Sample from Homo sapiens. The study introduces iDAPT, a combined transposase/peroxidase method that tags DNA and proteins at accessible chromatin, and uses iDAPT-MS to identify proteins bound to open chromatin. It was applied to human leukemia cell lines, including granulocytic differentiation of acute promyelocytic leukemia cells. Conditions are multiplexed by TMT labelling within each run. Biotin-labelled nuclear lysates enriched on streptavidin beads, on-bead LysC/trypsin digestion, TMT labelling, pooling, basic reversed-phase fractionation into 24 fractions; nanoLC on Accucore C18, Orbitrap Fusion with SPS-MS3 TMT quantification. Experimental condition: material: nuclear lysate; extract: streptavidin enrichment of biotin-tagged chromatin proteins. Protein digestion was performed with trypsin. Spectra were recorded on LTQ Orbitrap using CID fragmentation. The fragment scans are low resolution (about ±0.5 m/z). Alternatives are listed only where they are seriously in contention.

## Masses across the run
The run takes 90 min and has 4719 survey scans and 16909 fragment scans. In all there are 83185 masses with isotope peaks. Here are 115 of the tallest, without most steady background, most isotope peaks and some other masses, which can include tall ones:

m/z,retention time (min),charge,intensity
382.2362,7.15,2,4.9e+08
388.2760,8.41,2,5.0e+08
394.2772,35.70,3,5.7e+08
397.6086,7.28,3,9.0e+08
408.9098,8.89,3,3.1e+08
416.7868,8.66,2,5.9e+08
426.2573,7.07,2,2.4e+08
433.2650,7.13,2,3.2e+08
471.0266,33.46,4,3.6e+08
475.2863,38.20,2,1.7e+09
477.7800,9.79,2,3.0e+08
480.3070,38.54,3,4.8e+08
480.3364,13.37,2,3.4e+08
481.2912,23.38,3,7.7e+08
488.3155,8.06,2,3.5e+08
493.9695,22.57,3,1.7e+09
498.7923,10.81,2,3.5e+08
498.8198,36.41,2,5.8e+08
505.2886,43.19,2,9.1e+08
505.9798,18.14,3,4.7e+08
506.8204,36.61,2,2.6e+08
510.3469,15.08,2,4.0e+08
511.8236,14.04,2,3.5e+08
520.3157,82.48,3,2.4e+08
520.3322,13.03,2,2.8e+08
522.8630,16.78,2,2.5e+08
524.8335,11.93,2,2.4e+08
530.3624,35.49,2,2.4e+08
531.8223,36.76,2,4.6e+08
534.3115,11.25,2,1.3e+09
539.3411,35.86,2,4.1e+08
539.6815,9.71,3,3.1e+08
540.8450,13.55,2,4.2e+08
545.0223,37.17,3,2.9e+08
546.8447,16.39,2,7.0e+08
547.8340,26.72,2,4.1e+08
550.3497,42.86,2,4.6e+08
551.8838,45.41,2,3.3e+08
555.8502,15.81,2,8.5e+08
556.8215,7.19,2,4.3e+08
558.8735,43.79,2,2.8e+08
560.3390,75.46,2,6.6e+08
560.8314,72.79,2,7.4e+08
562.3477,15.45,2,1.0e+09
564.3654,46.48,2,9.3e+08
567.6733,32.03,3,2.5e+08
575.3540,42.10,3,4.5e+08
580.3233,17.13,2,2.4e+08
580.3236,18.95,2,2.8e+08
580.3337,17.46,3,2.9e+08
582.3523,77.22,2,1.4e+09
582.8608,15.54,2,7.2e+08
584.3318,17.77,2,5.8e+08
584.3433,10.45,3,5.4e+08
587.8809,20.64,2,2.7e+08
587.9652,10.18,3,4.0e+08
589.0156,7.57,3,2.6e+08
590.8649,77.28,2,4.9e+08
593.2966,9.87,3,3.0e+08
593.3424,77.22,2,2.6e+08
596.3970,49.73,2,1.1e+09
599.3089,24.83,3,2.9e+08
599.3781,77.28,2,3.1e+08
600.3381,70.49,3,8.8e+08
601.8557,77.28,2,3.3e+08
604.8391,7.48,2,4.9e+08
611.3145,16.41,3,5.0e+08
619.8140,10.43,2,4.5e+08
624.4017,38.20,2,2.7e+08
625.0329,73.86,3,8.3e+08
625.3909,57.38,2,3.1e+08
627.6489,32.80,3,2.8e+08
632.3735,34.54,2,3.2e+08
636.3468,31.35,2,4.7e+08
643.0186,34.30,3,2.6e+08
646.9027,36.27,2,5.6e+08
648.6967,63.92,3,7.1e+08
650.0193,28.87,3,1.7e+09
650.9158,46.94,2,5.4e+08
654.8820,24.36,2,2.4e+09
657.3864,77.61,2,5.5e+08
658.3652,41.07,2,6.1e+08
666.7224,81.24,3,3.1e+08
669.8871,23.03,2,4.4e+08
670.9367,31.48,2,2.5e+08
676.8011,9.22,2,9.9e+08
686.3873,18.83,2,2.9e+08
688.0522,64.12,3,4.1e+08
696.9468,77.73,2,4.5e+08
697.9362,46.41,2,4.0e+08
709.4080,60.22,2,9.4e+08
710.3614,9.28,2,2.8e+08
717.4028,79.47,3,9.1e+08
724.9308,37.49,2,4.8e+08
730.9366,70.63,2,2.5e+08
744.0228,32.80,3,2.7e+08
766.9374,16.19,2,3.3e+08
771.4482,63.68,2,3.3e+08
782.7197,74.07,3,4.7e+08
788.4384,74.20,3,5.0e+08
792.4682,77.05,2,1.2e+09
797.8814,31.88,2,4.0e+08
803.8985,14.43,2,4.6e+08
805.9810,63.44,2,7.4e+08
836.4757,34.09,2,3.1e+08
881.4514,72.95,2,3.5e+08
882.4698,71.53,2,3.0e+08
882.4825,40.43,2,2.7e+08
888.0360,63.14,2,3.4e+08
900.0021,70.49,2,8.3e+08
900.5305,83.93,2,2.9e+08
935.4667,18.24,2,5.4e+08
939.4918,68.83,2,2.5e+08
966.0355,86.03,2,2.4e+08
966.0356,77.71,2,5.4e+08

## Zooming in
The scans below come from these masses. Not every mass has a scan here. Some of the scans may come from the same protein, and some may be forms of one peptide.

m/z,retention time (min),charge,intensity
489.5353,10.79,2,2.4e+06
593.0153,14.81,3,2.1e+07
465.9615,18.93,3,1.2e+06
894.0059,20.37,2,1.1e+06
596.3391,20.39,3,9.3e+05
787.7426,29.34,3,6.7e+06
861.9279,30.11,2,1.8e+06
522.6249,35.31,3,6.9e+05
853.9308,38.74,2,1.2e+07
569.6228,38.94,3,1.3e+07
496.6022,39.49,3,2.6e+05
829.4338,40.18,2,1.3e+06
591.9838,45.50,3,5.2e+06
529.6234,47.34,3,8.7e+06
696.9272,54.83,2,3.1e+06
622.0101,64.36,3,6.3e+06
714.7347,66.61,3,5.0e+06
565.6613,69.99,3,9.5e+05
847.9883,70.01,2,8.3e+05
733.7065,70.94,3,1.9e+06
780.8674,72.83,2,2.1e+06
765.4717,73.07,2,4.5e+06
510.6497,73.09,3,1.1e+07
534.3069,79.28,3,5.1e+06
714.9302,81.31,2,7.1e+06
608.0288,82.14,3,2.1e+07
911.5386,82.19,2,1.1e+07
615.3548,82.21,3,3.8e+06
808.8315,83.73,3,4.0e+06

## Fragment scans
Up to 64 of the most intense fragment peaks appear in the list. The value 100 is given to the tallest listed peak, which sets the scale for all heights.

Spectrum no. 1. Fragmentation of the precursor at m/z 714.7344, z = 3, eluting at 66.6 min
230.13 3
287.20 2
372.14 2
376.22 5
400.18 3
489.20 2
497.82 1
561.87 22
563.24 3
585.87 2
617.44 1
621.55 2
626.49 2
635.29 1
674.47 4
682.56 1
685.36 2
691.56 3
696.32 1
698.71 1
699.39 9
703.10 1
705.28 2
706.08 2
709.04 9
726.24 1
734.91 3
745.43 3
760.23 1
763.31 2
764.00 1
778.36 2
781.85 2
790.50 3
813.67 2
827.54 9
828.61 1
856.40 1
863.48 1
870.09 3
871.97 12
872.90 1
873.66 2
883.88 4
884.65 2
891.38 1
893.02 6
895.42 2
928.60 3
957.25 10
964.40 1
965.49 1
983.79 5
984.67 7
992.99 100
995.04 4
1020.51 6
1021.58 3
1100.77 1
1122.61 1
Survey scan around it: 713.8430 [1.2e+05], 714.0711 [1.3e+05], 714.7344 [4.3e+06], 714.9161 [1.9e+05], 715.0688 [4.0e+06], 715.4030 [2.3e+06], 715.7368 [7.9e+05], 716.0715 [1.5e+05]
Candidates, best first: unknown

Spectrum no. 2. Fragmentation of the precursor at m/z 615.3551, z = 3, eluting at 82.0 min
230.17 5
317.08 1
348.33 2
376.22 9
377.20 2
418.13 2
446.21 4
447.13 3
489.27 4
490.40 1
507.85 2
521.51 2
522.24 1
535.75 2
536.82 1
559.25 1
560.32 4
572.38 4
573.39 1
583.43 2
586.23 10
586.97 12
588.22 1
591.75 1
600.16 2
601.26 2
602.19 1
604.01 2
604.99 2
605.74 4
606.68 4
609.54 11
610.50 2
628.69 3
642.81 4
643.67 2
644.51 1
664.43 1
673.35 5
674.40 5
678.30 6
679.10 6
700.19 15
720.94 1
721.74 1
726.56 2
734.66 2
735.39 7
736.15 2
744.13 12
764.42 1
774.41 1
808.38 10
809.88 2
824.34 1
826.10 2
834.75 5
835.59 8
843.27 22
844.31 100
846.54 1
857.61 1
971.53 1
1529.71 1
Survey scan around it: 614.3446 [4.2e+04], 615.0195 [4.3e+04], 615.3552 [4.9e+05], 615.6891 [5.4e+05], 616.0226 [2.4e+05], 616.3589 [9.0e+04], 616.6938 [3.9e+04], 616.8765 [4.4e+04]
Candidates, best first:
1) (+229.16)-SEISQVFEIALK(+229.16) + a sodium ion in place of a proton (+21.982 Da) (site open)	very likely
Protein: Double-stranded RNA-binding protein Staufen homolog 1 (STAU1, O95793)
Explained peaks: y1 = 376.22, y1 iso1 = 377.20, b2 = 446.21, y2 = 489.27, y2 iso1 = 490.40, y7²⁺ = 535.75, y3 = 560.32, b8²⁺ = 586.23, p-H2O³⁺ = 609.54, b9²⁺ = 642.81, y4 = 673.35, b10²⁺ = 678.30, y10²⁺ = 700.19, y6 = 971.53

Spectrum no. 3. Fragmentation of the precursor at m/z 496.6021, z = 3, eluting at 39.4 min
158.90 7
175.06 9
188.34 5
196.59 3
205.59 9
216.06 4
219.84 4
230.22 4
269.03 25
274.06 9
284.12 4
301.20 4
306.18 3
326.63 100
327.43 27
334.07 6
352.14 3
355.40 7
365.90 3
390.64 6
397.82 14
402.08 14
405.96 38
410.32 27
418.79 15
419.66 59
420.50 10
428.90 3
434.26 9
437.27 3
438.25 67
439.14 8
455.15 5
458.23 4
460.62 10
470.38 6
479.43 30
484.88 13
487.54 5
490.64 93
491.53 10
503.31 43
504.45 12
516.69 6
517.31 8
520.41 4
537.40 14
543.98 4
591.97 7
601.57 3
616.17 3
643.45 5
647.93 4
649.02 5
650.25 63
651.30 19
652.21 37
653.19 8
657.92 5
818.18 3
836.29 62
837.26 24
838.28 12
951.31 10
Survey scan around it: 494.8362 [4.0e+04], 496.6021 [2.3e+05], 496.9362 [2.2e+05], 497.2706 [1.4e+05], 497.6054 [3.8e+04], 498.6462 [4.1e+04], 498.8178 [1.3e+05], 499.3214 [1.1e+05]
Candidates, best first:
1) (+229.16)-AHVDWFTNIR	near certain
Protein: Mitochondrial inner membrane protease ATP23 homolog (ATP23, Q9Y6H3)
Explained peaks: immonium W = 158.90, y1 = 175.06, b3²⁺ = 269.03, b1 = 301.20, b4²⁺ = 326.63, y3 = 402.08, y6²⁺ = 418.79, b5²⁺ = 419.66, b2 = 438.25, b2 iso1 = 439.14, p-H2O³⁺ = 490.64, y4 = 503.31, y4 iso1 = 504.45, y5 = 650.25, y5 iso1 = 651.30, b4 = 652.21, b4 iso1 = 653.19, y6 = 836.29, y6 iso1 = 837.26, y7 = 951.31

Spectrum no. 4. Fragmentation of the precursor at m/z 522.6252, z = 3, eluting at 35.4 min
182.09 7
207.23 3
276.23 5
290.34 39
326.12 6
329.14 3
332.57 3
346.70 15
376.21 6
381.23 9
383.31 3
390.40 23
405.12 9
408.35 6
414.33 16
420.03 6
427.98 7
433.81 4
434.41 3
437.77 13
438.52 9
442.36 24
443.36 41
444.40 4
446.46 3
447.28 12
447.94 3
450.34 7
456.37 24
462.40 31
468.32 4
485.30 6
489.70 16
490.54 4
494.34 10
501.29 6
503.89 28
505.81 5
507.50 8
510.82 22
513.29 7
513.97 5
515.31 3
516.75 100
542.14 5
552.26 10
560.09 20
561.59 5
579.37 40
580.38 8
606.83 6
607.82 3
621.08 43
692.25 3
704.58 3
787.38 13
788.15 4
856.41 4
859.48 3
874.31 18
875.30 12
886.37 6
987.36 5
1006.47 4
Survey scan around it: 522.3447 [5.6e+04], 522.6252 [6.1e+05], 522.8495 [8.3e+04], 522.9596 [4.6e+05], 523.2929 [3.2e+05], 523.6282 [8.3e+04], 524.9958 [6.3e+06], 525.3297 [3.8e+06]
Candidates, best first:
1) (+229.16)-VIHLSNLPHSGY	near certain
Protein: Matrin-3 (MATR3, P43243)
Explained peaks: y1 = 182.09, b3²⁺ = 290.34, y3 = 326.12, b1 = 329.14, b4²⁺ = 346.70, b5²⁺ = 390.40, a2 = 414.33, y8²⁺ = 437.77, b2 = 442.36, b10³⁺ = 443.36, b6²⁺ = 447.28, b11³⁺ = 462.40, y9²⁺ = 494.34, b7²⁺ = 503.89, p-H2O³⁺ = 516.75, b8²⁺ = 552.26, b3 = 579.37, b3 iso1 = 580.38, b9²⁺ = 621.08, y7 = 787.38, y8-H2O = 856.41, y8 = 874.31, y8 iso1 = 875.30

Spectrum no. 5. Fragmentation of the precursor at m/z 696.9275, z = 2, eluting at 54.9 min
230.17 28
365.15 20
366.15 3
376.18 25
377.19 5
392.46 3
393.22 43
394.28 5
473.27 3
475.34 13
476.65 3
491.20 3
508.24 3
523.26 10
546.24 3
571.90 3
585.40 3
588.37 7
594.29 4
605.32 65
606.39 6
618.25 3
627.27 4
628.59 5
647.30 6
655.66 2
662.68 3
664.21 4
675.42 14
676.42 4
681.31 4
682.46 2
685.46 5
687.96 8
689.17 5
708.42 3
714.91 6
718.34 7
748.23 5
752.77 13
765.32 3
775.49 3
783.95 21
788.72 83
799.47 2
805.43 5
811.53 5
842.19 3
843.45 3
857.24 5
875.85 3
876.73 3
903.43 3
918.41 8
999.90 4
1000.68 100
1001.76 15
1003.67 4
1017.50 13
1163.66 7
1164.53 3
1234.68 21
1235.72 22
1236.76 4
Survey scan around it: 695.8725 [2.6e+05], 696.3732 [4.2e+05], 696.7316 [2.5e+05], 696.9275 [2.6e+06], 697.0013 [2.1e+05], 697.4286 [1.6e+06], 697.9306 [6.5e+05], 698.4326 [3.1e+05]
Candidates, best first:
1) (+229.16)-YPDLSLVK(+229.16)	near certain
Protein: Histone-lysine N-methyltransferase 2C (KMT2C, Q8NEZ4)
Explained peaks: a1 = 365.15, y1 = 376.18, y1 iso1 = 377.19, b1 = 393.22, b1 iso1 = 394.28, y2 = 475.34, y3 = 588.37, b3 = 605.32, b3 iso1 = 606.39, y4 = 675.42, y4 iso1 = 676.42, p-H2O²⁺ = 687.96, b4 = 718.34, y5 = 788.72, b5 = 805.43, b6 = 918.41, y7 = 1000.68, y7 iso1 = 1001.76, b7 = 1017.50

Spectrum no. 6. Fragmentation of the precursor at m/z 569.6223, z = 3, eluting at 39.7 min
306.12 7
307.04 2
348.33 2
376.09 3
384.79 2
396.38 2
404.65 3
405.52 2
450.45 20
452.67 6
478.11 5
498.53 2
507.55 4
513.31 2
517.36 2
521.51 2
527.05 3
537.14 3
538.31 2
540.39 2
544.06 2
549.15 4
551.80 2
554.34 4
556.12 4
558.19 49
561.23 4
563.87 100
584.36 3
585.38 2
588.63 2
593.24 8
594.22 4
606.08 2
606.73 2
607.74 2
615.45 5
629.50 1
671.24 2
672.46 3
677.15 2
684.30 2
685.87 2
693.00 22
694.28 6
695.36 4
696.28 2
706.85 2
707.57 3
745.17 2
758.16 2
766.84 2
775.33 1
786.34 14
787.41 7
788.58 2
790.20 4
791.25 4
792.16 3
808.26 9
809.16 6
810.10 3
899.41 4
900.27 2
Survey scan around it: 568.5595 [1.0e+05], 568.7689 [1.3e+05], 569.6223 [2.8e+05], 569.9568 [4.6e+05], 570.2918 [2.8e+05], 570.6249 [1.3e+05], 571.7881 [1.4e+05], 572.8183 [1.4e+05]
Candidates, best first:
1) (+229.16)-GLLASDLNTDGDMR	near certain
Protein: Transcriptional repressor p66-alpha (GATAD2A, Q86YP4)
Explained peaks: y2 = 306.12, y7²⁺ = 404.65, b7²⁺ = 450.45, y4 = 478.11, b3 = 513.31, b9²⁺ = 558.19, p-H2O³⁺ = 563.87, b4 = 584.36, y5 = 593.24, y5 iso1 = 594.22, b5 = 671.24, y6 = 694.28, y6 iso1 = 695.36, b6 = 786.34, b6 iso1 = 787.41, y7 = 808.26, y7 iso1 = 809.16, b7 = 899.41, b7 iso1 = 900.27

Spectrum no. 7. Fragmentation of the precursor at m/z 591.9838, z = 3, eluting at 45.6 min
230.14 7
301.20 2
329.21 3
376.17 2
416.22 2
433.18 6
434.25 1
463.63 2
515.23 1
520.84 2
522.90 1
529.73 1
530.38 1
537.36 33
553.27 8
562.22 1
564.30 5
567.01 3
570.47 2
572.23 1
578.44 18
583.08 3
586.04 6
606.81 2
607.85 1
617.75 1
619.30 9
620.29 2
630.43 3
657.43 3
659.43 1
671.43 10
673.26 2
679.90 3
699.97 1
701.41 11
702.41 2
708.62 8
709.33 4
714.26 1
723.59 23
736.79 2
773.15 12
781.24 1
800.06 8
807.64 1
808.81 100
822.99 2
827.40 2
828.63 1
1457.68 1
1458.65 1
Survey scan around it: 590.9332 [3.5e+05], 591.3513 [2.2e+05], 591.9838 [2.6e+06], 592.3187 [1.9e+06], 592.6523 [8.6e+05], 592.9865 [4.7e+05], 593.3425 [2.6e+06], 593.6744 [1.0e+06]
Candidates, best first:
1) (+229.16)-VSVGEFVGEGEGK(+229.16), carrying a sodium ion in place of a proton (+21.982 Da) at an undetermined site	very likely
Protein: Double-stranded RNA-binding protein Staufen homolog 1 (STAU1, O95793)
Explained peaks: a1 = 301.20, b1 = 329.21, y1 = 376.17, y2 = 433.18, y2 iso1 = 434.25, y7²⁺ = 463.63, y8²⁺ = 537.36, b9²⁺ = 578.44, p-H2O³⁺ = 586.04, y4 = 619.30, y4 iso1 = 620.29, y10²⁺ = 630.43, b11²⁺ = 671.43, y11²⁺ = 679.90, b5 = 701.41, b5 iso1 = 702.41, y12²⁺ = 723.59, y6 = 827.40

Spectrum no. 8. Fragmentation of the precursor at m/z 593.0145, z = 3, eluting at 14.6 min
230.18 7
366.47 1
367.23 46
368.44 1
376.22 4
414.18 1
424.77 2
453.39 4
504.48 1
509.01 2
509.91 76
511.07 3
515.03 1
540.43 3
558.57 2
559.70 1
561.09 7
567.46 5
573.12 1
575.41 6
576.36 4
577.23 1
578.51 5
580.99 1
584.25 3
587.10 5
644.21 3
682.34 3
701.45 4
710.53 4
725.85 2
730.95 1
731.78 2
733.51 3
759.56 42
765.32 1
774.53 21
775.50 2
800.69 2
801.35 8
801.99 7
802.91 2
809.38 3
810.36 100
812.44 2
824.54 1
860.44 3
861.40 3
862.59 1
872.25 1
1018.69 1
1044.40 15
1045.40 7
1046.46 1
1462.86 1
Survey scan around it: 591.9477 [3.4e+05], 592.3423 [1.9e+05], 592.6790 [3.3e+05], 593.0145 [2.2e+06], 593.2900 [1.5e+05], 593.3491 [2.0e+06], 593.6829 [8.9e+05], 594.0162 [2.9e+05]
Candidates, best first:
1) (+229.16)-PSTEDLGDK(+229.16)K(+229.16)	near certain
Protein: Small ubiquitin-related modifier 1 (SUMO1, P63165)
Explained peaks: y2²⁺ = 367.23, y1 = 376.22, y3²⁺ = 424.77, y4²⁺ = 453.39, y5²⁺ = 509.91, y6²⁺ = 567.46, p-H2O³⁺ = 587.10, b4 = 644.21, y8²⁺ = 682.34, b9²⁺ = 701.45, y2 = 733.51, b5 = 759.56, y5 = 1018.69, b8 = 1044.40, b8 iso1 = 1045.40

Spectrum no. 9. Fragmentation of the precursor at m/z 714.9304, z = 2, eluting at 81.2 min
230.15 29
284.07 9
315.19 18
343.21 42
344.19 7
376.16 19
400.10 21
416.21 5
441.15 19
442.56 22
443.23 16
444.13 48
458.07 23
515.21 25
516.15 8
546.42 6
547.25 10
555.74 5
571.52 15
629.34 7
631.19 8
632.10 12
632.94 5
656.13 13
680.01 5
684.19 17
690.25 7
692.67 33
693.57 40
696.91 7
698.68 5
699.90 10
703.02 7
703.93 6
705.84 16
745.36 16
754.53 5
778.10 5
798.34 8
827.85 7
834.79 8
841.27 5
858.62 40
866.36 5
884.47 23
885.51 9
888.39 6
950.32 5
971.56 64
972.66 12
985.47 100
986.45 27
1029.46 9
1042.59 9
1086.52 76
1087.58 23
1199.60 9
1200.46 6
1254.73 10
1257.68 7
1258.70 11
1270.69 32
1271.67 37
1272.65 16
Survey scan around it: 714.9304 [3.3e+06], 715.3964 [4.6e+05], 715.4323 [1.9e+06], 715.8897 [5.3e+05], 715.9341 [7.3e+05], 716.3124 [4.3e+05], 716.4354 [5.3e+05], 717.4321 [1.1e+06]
Candidates, best first:
1) (+229.16)-ITPGFILPWR	near certain
Protein: Histone-lysine N-methyltransferase 2C (KMT2C, Q8NEZ4)
Explained peaks: a1 = 315.19, b1 = 343.21, y3-NH3 = 441.15, b2 = 444.13, y3 = 458.07, p-H2O²⁺ = 705.84, b5 = 745.36, b6 = 858.62, y7 = 888.39, b7 = 971.56, b7 iso1 = 972.66, y8 = 985.47, y8 iso1 = 986.45, y9 = 1086.52, y9 iso1 = 1087.58, b9 = 1254.73

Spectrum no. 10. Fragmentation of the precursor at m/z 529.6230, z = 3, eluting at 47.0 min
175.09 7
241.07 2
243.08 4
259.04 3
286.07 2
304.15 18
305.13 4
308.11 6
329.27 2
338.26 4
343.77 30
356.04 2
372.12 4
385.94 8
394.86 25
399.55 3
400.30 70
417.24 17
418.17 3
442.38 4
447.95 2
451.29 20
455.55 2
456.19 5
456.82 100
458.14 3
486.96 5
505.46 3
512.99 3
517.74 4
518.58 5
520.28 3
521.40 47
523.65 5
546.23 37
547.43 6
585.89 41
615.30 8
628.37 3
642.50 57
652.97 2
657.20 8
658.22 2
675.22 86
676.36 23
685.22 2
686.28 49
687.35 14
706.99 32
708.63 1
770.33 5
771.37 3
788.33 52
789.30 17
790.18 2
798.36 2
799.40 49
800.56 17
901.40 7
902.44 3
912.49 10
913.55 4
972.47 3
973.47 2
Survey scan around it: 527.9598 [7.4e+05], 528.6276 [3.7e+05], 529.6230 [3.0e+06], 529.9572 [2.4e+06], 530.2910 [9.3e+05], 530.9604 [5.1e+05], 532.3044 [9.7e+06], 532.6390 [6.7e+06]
Candidates, best first:
1) (+229.16)-QEQALLEEIER	near certain
Protein: Plectin (PLEC, Q15149)
Explained peaks: y1 = 175.09, y2-H2O = 286.07, y2 = 304.15, y5²⁺ = 338.26, b4²⁺ = 343.77, y6²⁺ = 394.86, b5²⁺ = 400.30, y3 = 417.24, y3 iso1 = 418.17, y7²⁺ = 451.29, b6²⁺ = 456.82, y8²⁺ = 486.96, b7²⁺ = 521.40, y4 = 546.23, y4 iso1 = 547.43, b8²⁺ = 585.89, b9²⁺ = 642.50, y5 = 675.22, y5 iso1 = 676.36, b4 = 686.28, b4 iso1 = 687.35, b10²⁺ = 706.99, y6-H2O = 770.33, y6 = 788.33, y6 iso1 = 789.30, b5 = 799.40, b5 iso1 = 800.56, y7 = 901.40, y7 iso1 = 902.44, b6 = 912.49, b6 iso1 = 913.55, y8 = 972.47, y8 iso1 = 973.47

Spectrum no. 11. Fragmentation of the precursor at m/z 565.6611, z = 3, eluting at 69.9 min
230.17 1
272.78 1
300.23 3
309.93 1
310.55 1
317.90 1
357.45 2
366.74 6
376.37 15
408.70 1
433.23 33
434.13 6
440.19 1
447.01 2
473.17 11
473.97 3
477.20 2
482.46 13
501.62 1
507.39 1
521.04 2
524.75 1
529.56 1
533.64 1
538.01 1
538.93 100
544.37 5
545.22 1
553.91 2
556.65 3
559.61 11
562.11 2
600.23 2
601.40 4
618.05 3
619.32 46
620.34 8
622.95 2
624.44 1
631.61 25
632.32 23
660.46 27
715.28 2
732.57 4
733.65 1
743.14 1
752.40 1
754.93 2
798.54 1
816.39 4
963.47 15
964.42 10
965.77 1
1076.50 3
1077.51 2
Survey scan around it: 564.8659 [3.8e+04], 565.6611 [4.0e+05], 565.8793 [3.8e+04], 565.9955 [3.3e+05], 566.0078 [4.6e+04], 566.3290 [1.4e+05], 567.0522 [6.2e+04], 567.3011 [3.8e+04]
Candidates, best first:
1) (+229.16)-SGLLDTFIGEGK(+229.16)	near certain
Protein: UTP--glucose-1-phosphate uridylyltransferase (UGP2, Q16851)
Explained peaks: y5²⁺ = 366.74, y1 = 376.37, y2 = 433.23, y2 iso1 = 434.13, b7-H2O²⁺ = 473.17, b7²⁺ = 482.46, b8²⁺ = 538.93, y3-H2O = 544.37, y3-H2O iso1 = 545.22, p-H2O³⁺ = 559.61, y4-H2O = 601.40, y4 = 619.32, y4 iso1 = 620.34, b10²⁺ = 631.61, b11²⁺ = 660.46, y5 = 732.57, y5 iso1 = 733.65, b6 = 816.39, b7 = 963.47, b7 iso1 = 964.42, b8 = 1076.50, b8 iso1 = 1077.51

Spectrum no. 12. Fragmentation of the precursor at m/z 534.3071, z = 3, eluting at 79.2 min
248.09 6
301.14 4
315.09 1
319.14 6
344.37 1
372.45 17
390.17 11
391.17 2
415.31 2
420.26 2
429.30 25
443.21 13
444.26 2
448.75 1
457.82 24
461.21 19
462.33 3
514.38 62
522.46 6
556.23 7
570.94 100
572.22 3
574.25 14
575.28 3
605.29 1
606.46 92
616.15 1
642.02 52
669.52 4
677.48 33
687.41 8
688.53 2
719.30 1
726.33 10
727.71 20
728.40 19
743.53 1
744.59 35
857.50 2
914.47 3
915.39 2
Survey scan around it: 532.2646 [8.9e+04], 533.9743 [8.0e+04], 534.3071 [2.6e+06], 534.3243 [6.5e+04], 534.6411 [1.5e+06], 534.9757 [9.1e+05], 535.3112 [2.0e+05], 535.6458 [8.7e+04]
Candidates, best first:
1) (+229.16)-DLSAAGIGLLAAATQ	near certain
Protein: Matrin-3 (MATR3, P43243)
Explained peaks: y2 = 248.09, y3-H2O = 301.14, y3 = 319.14, y4 = 390.17, y4 iso1 = 391.17, b7²⁺ = 429.30, y5-H2O = 443.21, b8²⁺ = 457.82, y5 = 461.21, y5 iso1 = 462.33, b9²⁺ = 514.38, y6-H2O = 556.23, b10²⁺ = 570.94, y6 = 574.25, y6 iso1 = 575.28, b11²⁺ = 606.46, b12²⁺ = 642.02, b13²⁺ = 677.48, b6-H2O = 726.33, b14²⁺ = 727.71

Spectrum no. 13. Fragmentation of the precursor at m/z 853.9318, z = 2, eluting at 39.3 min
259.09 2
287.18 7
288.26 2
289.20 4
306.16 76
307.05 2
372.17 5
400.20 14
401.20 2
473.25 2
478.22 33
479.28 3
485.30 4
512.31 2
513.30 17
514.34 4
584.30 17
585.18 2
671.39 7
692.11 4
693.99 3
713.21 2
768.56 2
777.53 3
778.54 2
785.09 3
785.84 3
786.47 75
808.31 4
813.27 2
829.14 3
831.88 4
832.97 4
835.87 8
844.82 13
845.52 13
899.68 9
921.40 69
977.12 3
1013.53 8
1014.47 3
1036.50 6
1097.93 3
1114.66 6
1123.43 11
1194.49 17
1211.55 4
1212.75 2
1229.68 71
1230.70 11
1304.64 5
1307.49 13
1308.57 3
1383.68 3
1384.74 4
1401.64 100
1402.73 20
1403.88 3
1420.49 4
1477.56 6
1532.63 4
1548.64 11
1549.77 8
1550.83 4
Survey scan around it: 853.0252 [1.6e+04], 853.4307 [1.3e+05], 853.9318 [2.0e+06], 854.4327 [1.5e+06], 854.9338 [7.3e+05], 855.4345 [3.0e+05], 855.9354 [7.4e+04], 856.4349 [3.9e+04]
The same neutral mass as scan 6, in a different charge state and at about the same time. The peaks in common include scan 6's b3, b4, b5, b6, b7, y2, y4 and y7.
Candidates, best first:
1) (+229.16)-GLLASDLNTDGDMR	near certain
Protein: Transcriptional repressor p66-alpha (GATAD2A, Q86YP4)
Explained peaks: a1 = 259.09, b1 = 287.18, y2-NH3 = 289.20, y2 = 306.16, a2 = 372.17, b2 = 400.20, b2 iso1 = 401.20, y4 = 478.22, y4 iso1 = 479.28, a3 = 485.30, b3 = 513.30, b3 iso1 = 514.34, b4 = 584.30, b4 iso1 = 585.18, b5 = 671.39, b6-H2O = 768.56, b6 = 786.47, y7 = 808.31, p-H2O²⁺ = 844.82, b7 = 899.68, y8 = 921.40, b8 = 1013.53, b8 iso1 = 1014.47, y9 = 1036.50, b9 = 1114.66, y10 = 1123.43, y11 = 1194.49, b10-H2O = 1211.55, b10 = 1229.68, b10 iso1 = 1230.70, y12 = 1307.49, y12 iso1 = 1308.57, b12-H2O = 1383.68, b12-NH3 = 1384.74, b12 = 1401.64, b12 iso1 = 1402.73, b13 = 1532.63

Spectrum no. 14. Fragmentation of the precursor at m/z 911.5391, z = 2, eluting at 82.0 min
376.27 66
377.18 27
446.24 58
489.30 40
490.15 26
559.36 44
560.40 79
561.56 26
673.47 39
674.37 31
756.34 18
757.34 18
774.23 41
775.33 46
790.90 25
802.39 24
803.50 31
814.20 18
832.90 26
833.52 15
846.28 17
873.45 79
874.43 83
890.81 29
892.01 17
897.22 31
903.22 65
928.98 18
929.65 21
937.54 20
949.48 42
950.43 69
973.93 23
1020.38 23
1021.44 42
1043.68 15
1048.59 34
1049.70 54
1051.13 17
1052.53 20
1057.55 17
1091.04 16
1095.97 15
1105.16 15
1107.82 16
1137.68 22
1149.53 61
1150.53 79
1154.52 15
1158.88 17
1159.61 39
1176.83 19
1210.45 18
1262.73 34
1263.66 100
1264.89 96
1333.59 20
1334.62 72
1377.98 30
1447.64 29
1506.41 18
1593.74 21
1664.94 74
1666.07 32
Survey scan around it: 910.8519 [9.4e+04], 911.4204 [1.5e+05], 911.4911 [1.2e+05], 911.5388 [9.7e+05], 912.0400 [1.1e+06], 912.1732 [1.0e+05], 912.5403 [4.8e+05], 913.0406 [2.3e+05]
Against scan 2, this peptide measures about 21.98 Da lighter. Recurring here: scan 2's b2, y1, y2, y3 and y4. Shifted by that mass: scan 2's y6 to 949.48.
Candidates, best first:
1) (+229.16)-SEISQVFEIALK(+229.16)	near certain
Protein: Double-stranded RNA-binding protein Staufen homolog 1 (STAU1, O95793)
Explained peaks: y1 = 376.27, b2 = 446.24, y2 = 489.30, b3 = 559.36, y3 = 560.40, y3 iso1 = 561.56, y4 = 673.47, b5-H2O = 756.34, y5 = 802.39, b6 = 873.45, y6 = 949.48, b7 = 1020.38, y7 = 1048.59, b8 = 1149.53, y8 = 1176.83, b9 = 1262.73, y9 = 1263.66, b10 = 1333.59

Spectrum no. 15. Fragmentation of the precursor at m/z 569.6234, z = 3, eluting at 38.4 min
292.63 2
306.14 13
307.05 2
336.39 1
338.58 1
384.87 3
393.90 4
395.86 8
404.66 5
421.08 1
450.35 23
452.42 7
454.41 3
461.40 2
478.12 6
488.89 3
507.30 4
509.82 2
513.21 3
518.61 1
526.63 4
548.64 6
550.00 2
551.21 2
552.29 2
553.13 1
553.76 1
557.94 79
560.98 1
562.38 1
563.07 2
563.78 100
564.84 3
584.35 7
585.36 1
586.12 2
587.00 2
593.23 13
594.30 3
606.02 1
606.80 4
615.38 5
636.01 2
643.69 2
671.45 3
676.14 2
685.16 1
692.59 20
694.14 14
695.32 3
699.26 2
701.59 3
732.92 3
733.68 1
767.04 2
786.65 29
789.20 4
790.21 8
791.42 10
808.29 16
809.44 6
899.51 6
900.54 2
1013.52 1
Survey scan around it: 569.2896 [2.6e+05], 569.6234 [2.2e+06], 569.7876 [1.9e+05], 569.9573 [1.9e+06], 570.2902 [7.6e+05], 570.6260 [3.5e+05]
The same neutral mass as scan 13, at another charge. Shared peaks include that scan's b4, b5, b7, b8, y2, y4 and y7.
Candidates, best first:
1) (+229.16)-GLLASDLNTDGDMR	near certain
Protein: Transcriptional repressor p66-alpha (GATAD2A, Q86YP4)
Explained peaks: y2 = 306.14, y7²⁺ = 404.66, b7²⁺ = 450.35, y8²⁺ = 461.40, y4 = 478.12, b8²⁺ = 507.30, b9²⁺ = 557.94, p-H2O³⁺ = 563.78, b4 = 584.35, b4 iso1 = 585.36, y5 = 593.23, y5 iso1 = 594.30, b10²⁺ = 615.38, b5 = 671.45, b12-H2O²⁺ = 692.59, y6 = 694.14, y6 iso1 = 695.32, y7 = 808.29, y7 iso1 = 809.44, b7 = 899.51, b7 iso1 = 900.54, b8 = 1013.52

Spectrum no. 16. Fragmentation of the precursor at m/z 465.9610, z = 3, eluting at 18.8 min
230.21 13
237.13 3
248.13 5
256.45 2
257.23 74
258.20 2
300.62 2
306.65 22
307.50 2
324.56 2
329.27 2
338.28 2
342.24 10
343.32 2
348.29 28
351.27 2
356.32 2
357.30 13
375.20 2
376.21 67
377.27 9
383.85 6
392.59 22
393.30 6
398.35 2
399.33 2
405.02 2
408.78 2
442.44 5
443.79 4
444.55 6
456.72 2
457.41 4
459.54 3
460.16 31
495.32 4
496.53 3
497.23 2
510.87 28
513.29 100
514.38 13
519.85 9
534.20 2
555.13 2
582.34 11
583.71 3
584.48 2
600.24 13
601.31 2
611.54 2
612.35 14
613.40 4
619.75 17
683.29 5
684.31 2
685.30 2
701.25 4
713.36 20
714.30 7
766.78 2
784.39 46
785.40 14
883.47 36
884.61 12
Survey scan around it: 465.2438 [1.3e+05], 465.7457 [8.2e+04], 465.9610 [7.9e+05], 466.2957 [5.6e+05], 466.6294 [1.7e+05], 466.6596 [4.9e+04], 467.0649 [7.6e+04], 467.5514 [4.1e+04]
Candidates, best first:
1) (+229.16)-VSPSLAVHK(+229.16)	near certain
Protein: Transcriptional repressor p66-alpha (GATAD2A, Q86YP4)
Explained peaks: y2²⁺ or b3²⁺ = 257.23, y3²⁺ = 306.65, y4²⁺ = 342.24, b5-H2O²⁺ = 348.29, b5²⁺ = 357.30, y1 = 376.21, y1 iso1 = 377.27, b6²⁺ = 392.59, p-H2O³⁺ = 460.16, b8²⁺ = 510.87, y2 or b3 = 513.29, y8²⁺ = 534.20, b4-H2O = 582.34, b4 = 600.24, b4 iso1 = 601.31, y3 = 612.35, y3 iso1 = 613.40, y4 = 683.29, y4 iso1 = 684.31, b5 = 713.36, b5 iso1 = 714.30, b6 = 784.39, b6 iso1 = 785.40, y6 or b7 = 883.47

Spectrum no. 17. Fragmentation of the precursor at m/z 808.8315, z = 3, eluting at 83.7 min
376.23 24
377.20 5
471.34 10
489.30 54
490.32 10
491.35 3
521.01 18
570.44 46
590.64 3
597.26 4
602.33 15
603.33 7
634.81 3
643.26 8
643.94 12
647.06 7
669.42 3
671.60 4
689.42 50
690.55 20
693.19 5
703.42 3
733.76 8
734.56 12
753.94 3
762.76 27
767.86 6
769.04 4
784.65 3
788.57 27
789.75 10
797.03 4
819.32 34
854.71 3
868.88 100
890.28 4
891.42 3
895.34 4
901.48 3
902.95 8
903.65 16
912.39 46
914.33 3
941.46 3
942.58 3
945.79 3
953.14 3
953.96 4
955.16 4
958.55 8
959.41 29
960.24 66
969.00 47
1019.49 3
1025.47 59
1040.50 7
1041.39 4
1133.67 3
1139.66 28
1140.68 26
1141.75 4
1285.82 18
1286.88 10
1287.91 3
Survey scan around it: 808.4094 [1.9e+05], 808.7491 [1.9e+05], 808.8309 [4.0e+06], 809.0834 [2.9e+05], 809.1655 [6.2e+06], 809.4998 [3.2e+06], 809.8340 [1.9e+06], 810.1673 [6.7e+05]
Candidates, best first:
1) (+229.16)-RIEIAEVVPTEGLVSILK(+229.16)	near certain
Protein: Consortin (CNST, Q6PJW8)
Explained peaks: y1 = 376.23, y1 iso1 = 377.20, y2 = 489.30, y2 iso1 = 490.32, b7²⁺ = 521.01, b8²⁺ = 570.44, y3 = 602.33, y3 iso1 = 603.33, y10²⁺ = 643.26, b10²⁺ = 669.42, y4 = 689.42, y4 iso1 = 690.55, b11²⁺ or y12-H2O²⁺ = 733.76, b12²⁺ = 762.76, y5 = 788.57, y5 iso1 = 789.75, b13²⁺ = 819.32, b14²⁺ = 868.88, b15²⁺ = 912.39, b6 = 941.46, y7 = 958.55, b16²⁺ = 969.00, b17²⁺ = 1025.47, b7 = 1040.50, b7 iso1 = 1041.39, b8 = 1139.66, y10 = 1285.82, y10 iso1 = 1286.88

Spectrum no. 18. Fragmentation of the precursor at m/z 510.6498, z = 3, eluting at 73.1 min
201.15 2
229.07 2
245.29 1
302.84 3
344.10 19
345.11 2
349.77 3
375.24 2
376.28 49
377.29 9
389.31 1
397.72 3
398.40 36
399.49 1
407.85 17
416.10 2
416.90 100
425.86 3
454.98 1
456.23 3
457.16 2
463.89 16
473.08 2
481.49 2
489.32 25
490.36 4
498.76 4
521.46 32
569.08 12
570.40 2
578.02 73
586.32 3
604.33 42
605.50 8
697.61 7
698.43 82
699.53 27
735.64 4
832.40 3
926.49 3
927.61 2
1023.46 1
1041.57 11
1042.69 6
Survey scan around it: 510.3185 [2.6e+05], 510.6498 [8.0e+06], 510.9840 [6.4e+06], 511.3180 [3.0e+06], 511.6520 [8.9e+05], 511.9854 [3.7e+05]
Candidates, best first:
1) (+229.16)-IILEPMDLK(+229.16)	near certain
Protein: Protein polybromo-1 (PBRM1, Q86U86)
Explained peaks: y3²⁺ = 302.84, b4²⁺ = 349.77, y1 = 376.28, y1 iso1 = 377.29, b5²⁺ = 398.40, y5-H2O²⁺ = 407.85, y5²⁺ = 416.90, b2 = 456.23, b6²⁺ = 463.89, y6²⁺ = 481.49, y2 = 489.32, y2 iso1 = 490.36, b7²⁺ = 521.46, b8-H2O²⁺ = 569.08, b8²⁺ = 578.02, y3-H2O = 586.32, y3 = 604.33, y3 iso1 = 605.50, b4 = 698.43, b4 iso1 = 699.53, y5 = 832.40, b6 = 926.49, b6 iso1 = 927.61, b7 = 1041.57, b7 iso1 = 1042.69

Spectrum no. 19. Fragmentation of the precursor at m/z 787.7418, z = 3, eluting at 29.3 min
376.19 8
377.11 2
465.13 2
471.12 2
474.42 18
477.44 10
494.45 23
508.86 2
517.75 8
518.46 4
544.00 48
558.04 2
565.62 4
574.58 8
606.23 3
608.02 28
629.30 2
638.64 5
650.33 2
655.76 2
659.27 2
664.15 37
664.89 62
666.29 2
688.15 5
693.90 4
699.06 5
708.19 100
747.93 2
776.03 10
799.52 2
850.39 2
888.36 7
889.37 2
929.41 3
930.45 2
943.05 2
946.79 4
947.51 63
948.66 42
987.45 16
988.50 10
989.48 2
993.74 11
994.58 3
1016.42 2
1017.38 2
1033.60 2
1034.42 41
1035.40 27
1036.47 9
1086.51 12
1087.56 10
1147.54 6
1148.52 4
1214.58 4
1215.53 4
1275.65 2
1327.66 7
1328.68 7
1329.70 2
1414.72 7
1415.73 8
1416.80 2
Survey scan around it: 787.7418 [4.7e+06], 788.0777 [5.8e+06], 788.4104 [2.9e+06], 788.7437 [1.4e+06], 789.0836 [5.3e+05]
Candidates, best first:
1) (+229.16)-AQSNEEVVQLSPDEETK(+229.16)	near certain
Protein: 2-5A-dependent ribonuclease (RNASEL, Q05823)
Explained peaks: y1 = 376.19, y1 iso1 = 377.11, y6²⁺ = 474.42, y2 = 477.44, b7²⁺ = 494.45, y7²⁺ = 517.75, b8²⁺ = 544.00, y3 = 606.23, b9²⁺ = 608.02, b10²⁺ = 664.15, b11²⁺ = 708.19, y5 = 850.39, b6 = 888.36, b6 iso1 = 889.37, y6-H2O = 929.41, b15²⁺ = 943.05, y6 = 947.51, y6 iso1 = 948.66, b7 = 987.45, b7 iso1 = 988.50, b16²⁺ = 993.74, y7-H2O = 1016.42, y7 = 1034.42, y7 iso1 = 1035.40, b8 = 1086.51, b8 iso1 = 1087.56, y8 = 1147.54, y8 iso1 = 1148.52, b9 = 1214.58, b9 iso1 = 1215.53, y9 = 1275.65, b10 = 1327.66, b10 iso1 = 1328.68, b11 = 1414.72

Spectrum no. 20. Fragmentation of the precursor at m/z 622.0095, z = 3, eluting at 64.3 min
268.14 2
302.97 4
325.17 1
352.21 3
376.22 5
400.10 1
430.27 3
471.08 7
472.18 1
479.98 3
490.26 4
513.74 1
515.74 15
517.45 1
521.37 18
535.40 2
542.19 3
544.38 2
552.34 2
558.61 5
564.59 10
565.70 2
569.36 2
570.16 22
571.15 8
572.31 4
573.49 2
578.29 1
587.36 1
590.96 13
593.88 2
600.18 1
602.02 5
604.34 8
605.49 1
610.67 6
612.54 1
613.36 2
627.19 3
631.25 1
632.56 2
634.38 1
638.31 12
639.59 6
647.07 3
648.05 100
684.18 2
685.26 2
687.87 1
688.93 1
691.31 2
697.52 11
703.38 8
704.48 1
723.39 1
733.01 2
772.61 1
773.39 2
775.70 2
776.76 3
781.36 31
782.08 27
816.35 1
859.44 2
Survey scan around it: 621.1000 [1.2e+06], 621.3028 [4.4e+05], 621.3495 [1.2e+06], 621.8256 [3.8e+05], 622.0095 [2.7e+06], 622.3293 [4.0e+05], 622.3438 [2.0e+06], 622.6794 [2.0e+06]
Candidates, best first:
1) (+42.01)-MEPAVGGPGPLIVNNK(+229.16)	near certain
Protein: Striatin-interacting protein 1 (STRIP1, Q5VSL9)
Explained peaks: b2 = 302.97, y4²⁺ = 352.21, y1 = 376.22, b4 = 471.08, b4 iso1 = 472.18, y2 = 490.26, b11-H2O²⁺ = 515.74, b5 = 570.16, b5 iso1 = 571.15, y9²⁺ = 590.96, y3 = 604.34, y3 iso1 = 605.49, b6 = 627.19, y11²⁺ = 648.05, b7 = 684.18, y12²⁺ = 697.52, y4 = 703.38, y4 iso1 = 704.48, y13²⁺ = 733.01, b8 or y14²⁺ = 781.36

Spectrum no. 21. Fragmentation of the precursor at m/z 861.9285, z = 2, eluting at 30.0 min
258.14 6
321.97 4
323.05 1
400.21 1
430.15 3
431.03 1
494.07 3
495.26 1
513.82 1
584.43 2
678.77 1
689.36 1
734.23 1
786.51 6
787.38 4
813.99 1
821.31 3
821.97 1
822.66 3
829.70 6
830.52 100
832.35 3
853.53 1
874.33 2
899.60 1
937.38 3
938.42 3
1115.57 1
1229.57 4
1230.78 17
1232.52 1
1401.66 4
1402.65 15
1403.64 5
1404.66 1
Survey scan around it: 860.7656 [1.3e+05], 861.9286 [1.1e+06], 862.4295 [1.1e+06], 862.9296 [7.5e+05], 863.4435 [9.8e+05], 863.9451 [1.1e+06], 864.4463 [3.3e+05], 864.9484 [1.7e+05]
Compared with scan 13, this peptide measures about 15.99 Da heavier. The peaks in common include scan 13's b6, b7, b10 and b12. Moved by the same mass: scan 13's y2 to 321.97, y4 to 494.07, y8 to 937.38.
Candidates, best first:
1) (+229.16)-GLLASDLNTDGDM(+15.99)R	very likely
Protein: Transcriptional repressor p66-alpha (GATAD2A, Q86YP4)
Explained peaks: y2 = 321.97, y4 = 494.07, b6 = 786.51, b7 = 899.60, y8 = 937.38, b10 = 1229.57, b12 = 1401.66

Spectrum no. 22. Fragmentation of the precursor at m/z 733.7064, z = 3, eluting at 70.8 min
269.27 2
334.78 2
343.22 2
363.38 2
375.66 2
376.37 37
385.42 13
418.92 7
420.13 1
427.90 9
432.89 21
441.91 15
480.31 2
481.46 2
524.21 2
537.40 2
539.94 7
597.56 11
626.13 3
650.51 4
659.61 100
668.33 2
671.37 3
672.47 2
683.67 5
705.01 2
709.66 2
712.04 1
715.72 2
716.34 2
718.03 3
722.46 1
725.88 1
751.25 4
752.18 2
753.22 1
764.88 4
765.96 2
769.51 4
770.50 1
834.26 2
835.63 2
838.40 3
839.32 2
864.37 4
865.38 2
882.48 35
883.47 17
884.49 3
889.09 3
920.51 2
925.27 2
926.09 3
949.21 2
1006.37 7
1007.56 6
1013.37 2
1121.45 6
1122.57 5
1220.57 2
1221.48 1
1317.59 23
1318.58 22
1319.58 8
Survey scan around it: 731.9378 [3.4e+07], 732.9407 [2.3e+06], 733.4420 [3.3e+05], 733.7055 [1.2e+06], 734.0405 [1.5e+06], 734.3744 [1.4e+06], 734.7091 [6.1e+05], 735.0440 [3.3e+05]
Candidates, best first:
1) (+229.16)-IHGMTIPVDGDYFTFTR	near certain
Protein: Retinal dehydrogenase 2 (ALDH1A2, O94788)
Explained peaks: b3²⁺ = 269.27, b1 = 343.22, b5-H2O²⁺ = 376.37, b5²⁺ = 385.42, b6-H2O²⁺ = 432.89, b6²⁺ = 441.91, b2 = 480.31, y4 = 524.21, b8²⁺ = 539.94, b9²⁺ = 597.56, y11²⁺ = 659.61, b4 = 668.33, y5 = 671.37, b12²⁺ = 764.88, b5 = 769.51, b5 iso1 = 770.50, y6 = 834.26, b13²⁺ = 838.40, b6-H2O = 864.37, b6-H2O iso1 = 865.38, b6 = 882.48, b6 iso1 = 883.47, b14²⁺ = 889.09, y8 = 1006.37, y9 = 1121.45, y9 iso1 = 1122.57, y10 = 1220.57, y10 iso1 = 1221.48, y11 = 1317.59, y11 iso1 = 1318.58

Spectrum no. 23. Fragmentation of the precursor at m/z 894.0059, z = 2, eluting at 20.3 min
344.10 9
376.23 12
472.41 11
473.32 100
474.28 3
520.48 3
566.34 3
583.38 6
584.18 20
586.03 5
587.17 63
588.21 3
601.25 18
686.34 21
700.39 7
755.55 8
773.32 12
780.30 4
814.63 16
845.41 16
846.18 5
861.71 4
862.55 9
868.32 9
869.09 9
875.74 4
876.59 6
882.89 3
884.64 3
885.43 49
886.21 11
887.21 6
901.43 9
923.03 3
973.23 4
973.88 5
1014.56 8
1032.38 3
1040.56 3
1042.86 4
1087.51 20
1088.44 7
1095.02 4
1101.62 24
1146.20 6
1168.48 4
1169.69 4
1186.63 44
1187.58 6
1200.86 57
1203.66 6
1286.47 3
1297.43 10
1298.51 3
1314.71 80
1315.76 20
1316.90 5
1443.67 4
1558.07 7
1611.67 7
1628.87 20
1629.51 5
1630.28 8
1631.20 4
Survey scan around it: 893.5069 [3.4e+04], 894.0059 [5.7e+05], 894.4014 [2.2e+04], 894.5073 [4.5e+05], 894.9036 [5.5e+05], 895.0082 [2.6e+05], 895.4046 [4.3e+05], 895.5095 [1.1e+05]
Candidates, best first:
1) (+229.16)-NQDVSISNVQPK(+229.16)	near certain
Protein: RNA-binding protein 33 (RBM33, Q96EV2)
Explained peaks: b1 = 344.10, y1 = 376.23, b2 = 472.41, y2 = 473.32, y2 iso1 = 474.28, y3-H2O = 583.38, b3 = 587.17, b3 iso1 = 588.21, y3 = 601.25, b4 = 686.34, y4 = 700.39, b5-H2O = 755.55, b5 = 773.32, y5 = 814.63, b6-H2O = 868.32, p-H2O²⁺ = 885.43, y6 = 901.43, y7 = 1014.56, b8 = 1087.51, b8 iso1 = 1088.44, y8 = 1101.62, b9-H2O = 1168.48, b9-NH3 = 1169.69, b9 = 1186.63, b9 iso1 = 1187.58, y9 = 1200.86, b10 = 1314.71, y11 = 1443.67

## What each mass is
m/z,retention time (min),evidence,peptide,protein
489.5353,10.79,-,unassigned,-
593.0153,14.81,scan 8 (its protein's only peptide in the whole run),(+229.16)-PSTEDLGDK(+229.16)K(+229.16),SUMO1 (rests on one peptide)
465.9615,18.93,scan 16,(+229.16)-VSPSLAVHK(+229.16),GATAD2A
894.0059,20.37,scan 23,(+229.16)-NQDVSISNVQPK(+229.16),RBM33
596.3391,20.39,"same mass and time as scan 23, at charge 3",(+229.16)-NQDVSISNVQPK(+229.16),RBM33
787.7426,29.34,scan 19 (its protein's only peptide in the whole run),(+229.16)-AQSNEEVVQLSPDEETK(+229.16),RNASEL (rests on one peptide)
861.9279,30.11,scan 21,(+229.16)-GLLASDLNTDGDM(+15.99)R,GATAD2A
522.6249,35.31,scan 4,(+229.16)-VIHLSNLPHSGY,MATR3
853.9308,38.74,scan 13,(+229.16)-GLLASDLNTDGDMR,GATAD2A
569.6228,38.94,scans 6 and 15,(+229.16)-GLLASDLNTDGDMR,GATAD2A
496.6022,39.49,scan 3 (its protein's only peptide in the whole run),(+229.16)-AHVDWFTNIR,ATP23 (rests on one peptide)
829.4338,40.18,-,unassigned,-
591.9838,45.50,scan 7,(+229.16)-VSVGEFVGEGEGK(+229.16) + a sodium ion in place of a proton (+21.982 Da) (site open),STAU1
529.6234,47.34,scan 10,(+229.16)-QEQALLEEIER,PLEC
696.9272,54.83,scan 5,(+229.16)-YPDLSLVK(+229.16),KMT2C
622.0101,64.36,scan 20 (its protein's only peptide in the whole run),(+42.01)-MEPAVGGPGPLIVNNK(+229.16),STRIP1 (rests on one peptide)
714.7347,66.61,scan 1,unassigned,-
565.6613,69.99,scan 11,(+229.16)-SGLLDTFIGEGK(+229.16),UGP2
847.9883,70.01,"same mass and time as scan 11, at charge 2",(+229.16)-SGLLDTFIGEGK(+229.16),UGP2
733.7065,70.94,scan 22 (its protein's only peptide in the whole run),(+229.16)-IHGMTIPVDGDYFTFTR,ALDH1A2 (rests on one peptide)
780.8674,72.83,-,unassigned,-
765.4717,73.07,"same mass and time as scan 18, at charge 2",(+229.16)-IILEPMDLK(+229.16),PBRM1
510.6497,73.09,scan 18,(+229.16)-IILEPMDLK(+229.16),PBRM1
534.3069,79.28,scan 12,(+229.16)-DLSAAGIGLLAAATQ,MATR3
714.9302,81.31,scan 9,(+229.16)-ITPGFILPWR,KMT2C
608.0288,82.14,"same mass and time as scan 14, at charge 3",(+229.16)-SEISQVFEIALK(+229.16),STAU1
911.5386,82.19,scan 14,(+229.16)-SEISQVFEIALK(+229.16),STAU1
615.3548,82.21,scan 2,"(+229.16)-SEISQVFEIALK(+229.16) and a sodium ion in place of a proton (+21.982 Da), position not fixed by the fragments",STAU1
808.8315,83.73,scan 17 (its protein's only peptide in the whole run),(+229.16)-RIEIAEVVPTEGLVSILK(+229.16),CNST (rests on one peptide)

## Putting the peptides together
- Scans 2, 7 and 14: 2 peptides of Double-stranded RNA-binding protein Staufen homolog 1 (STAU1, O95793). These scans cover residues 184-195 and 220-232 of its 577 residues.
- Scans 4 and 12: 2 peptides of Matrin-3 (MATR3, P43243). These scans cover residues 20-34 and 497-508 of its 847 residues.
- Scans 5 and 9: 2 peptides of Histone-lysine N-methyltransferase 2C (KMT2C, Q8NEZ4). These scans cover residues 155-164 and 4018-4025 of its 4911 residues.
- Scans 6, 13, 15, 16 and 21: 2 peptides of Transcriptional repressor p66-alpha (GATAD2A, Q86YP4). These scans cover residues 34-47 and 597-605 of its 633 residues.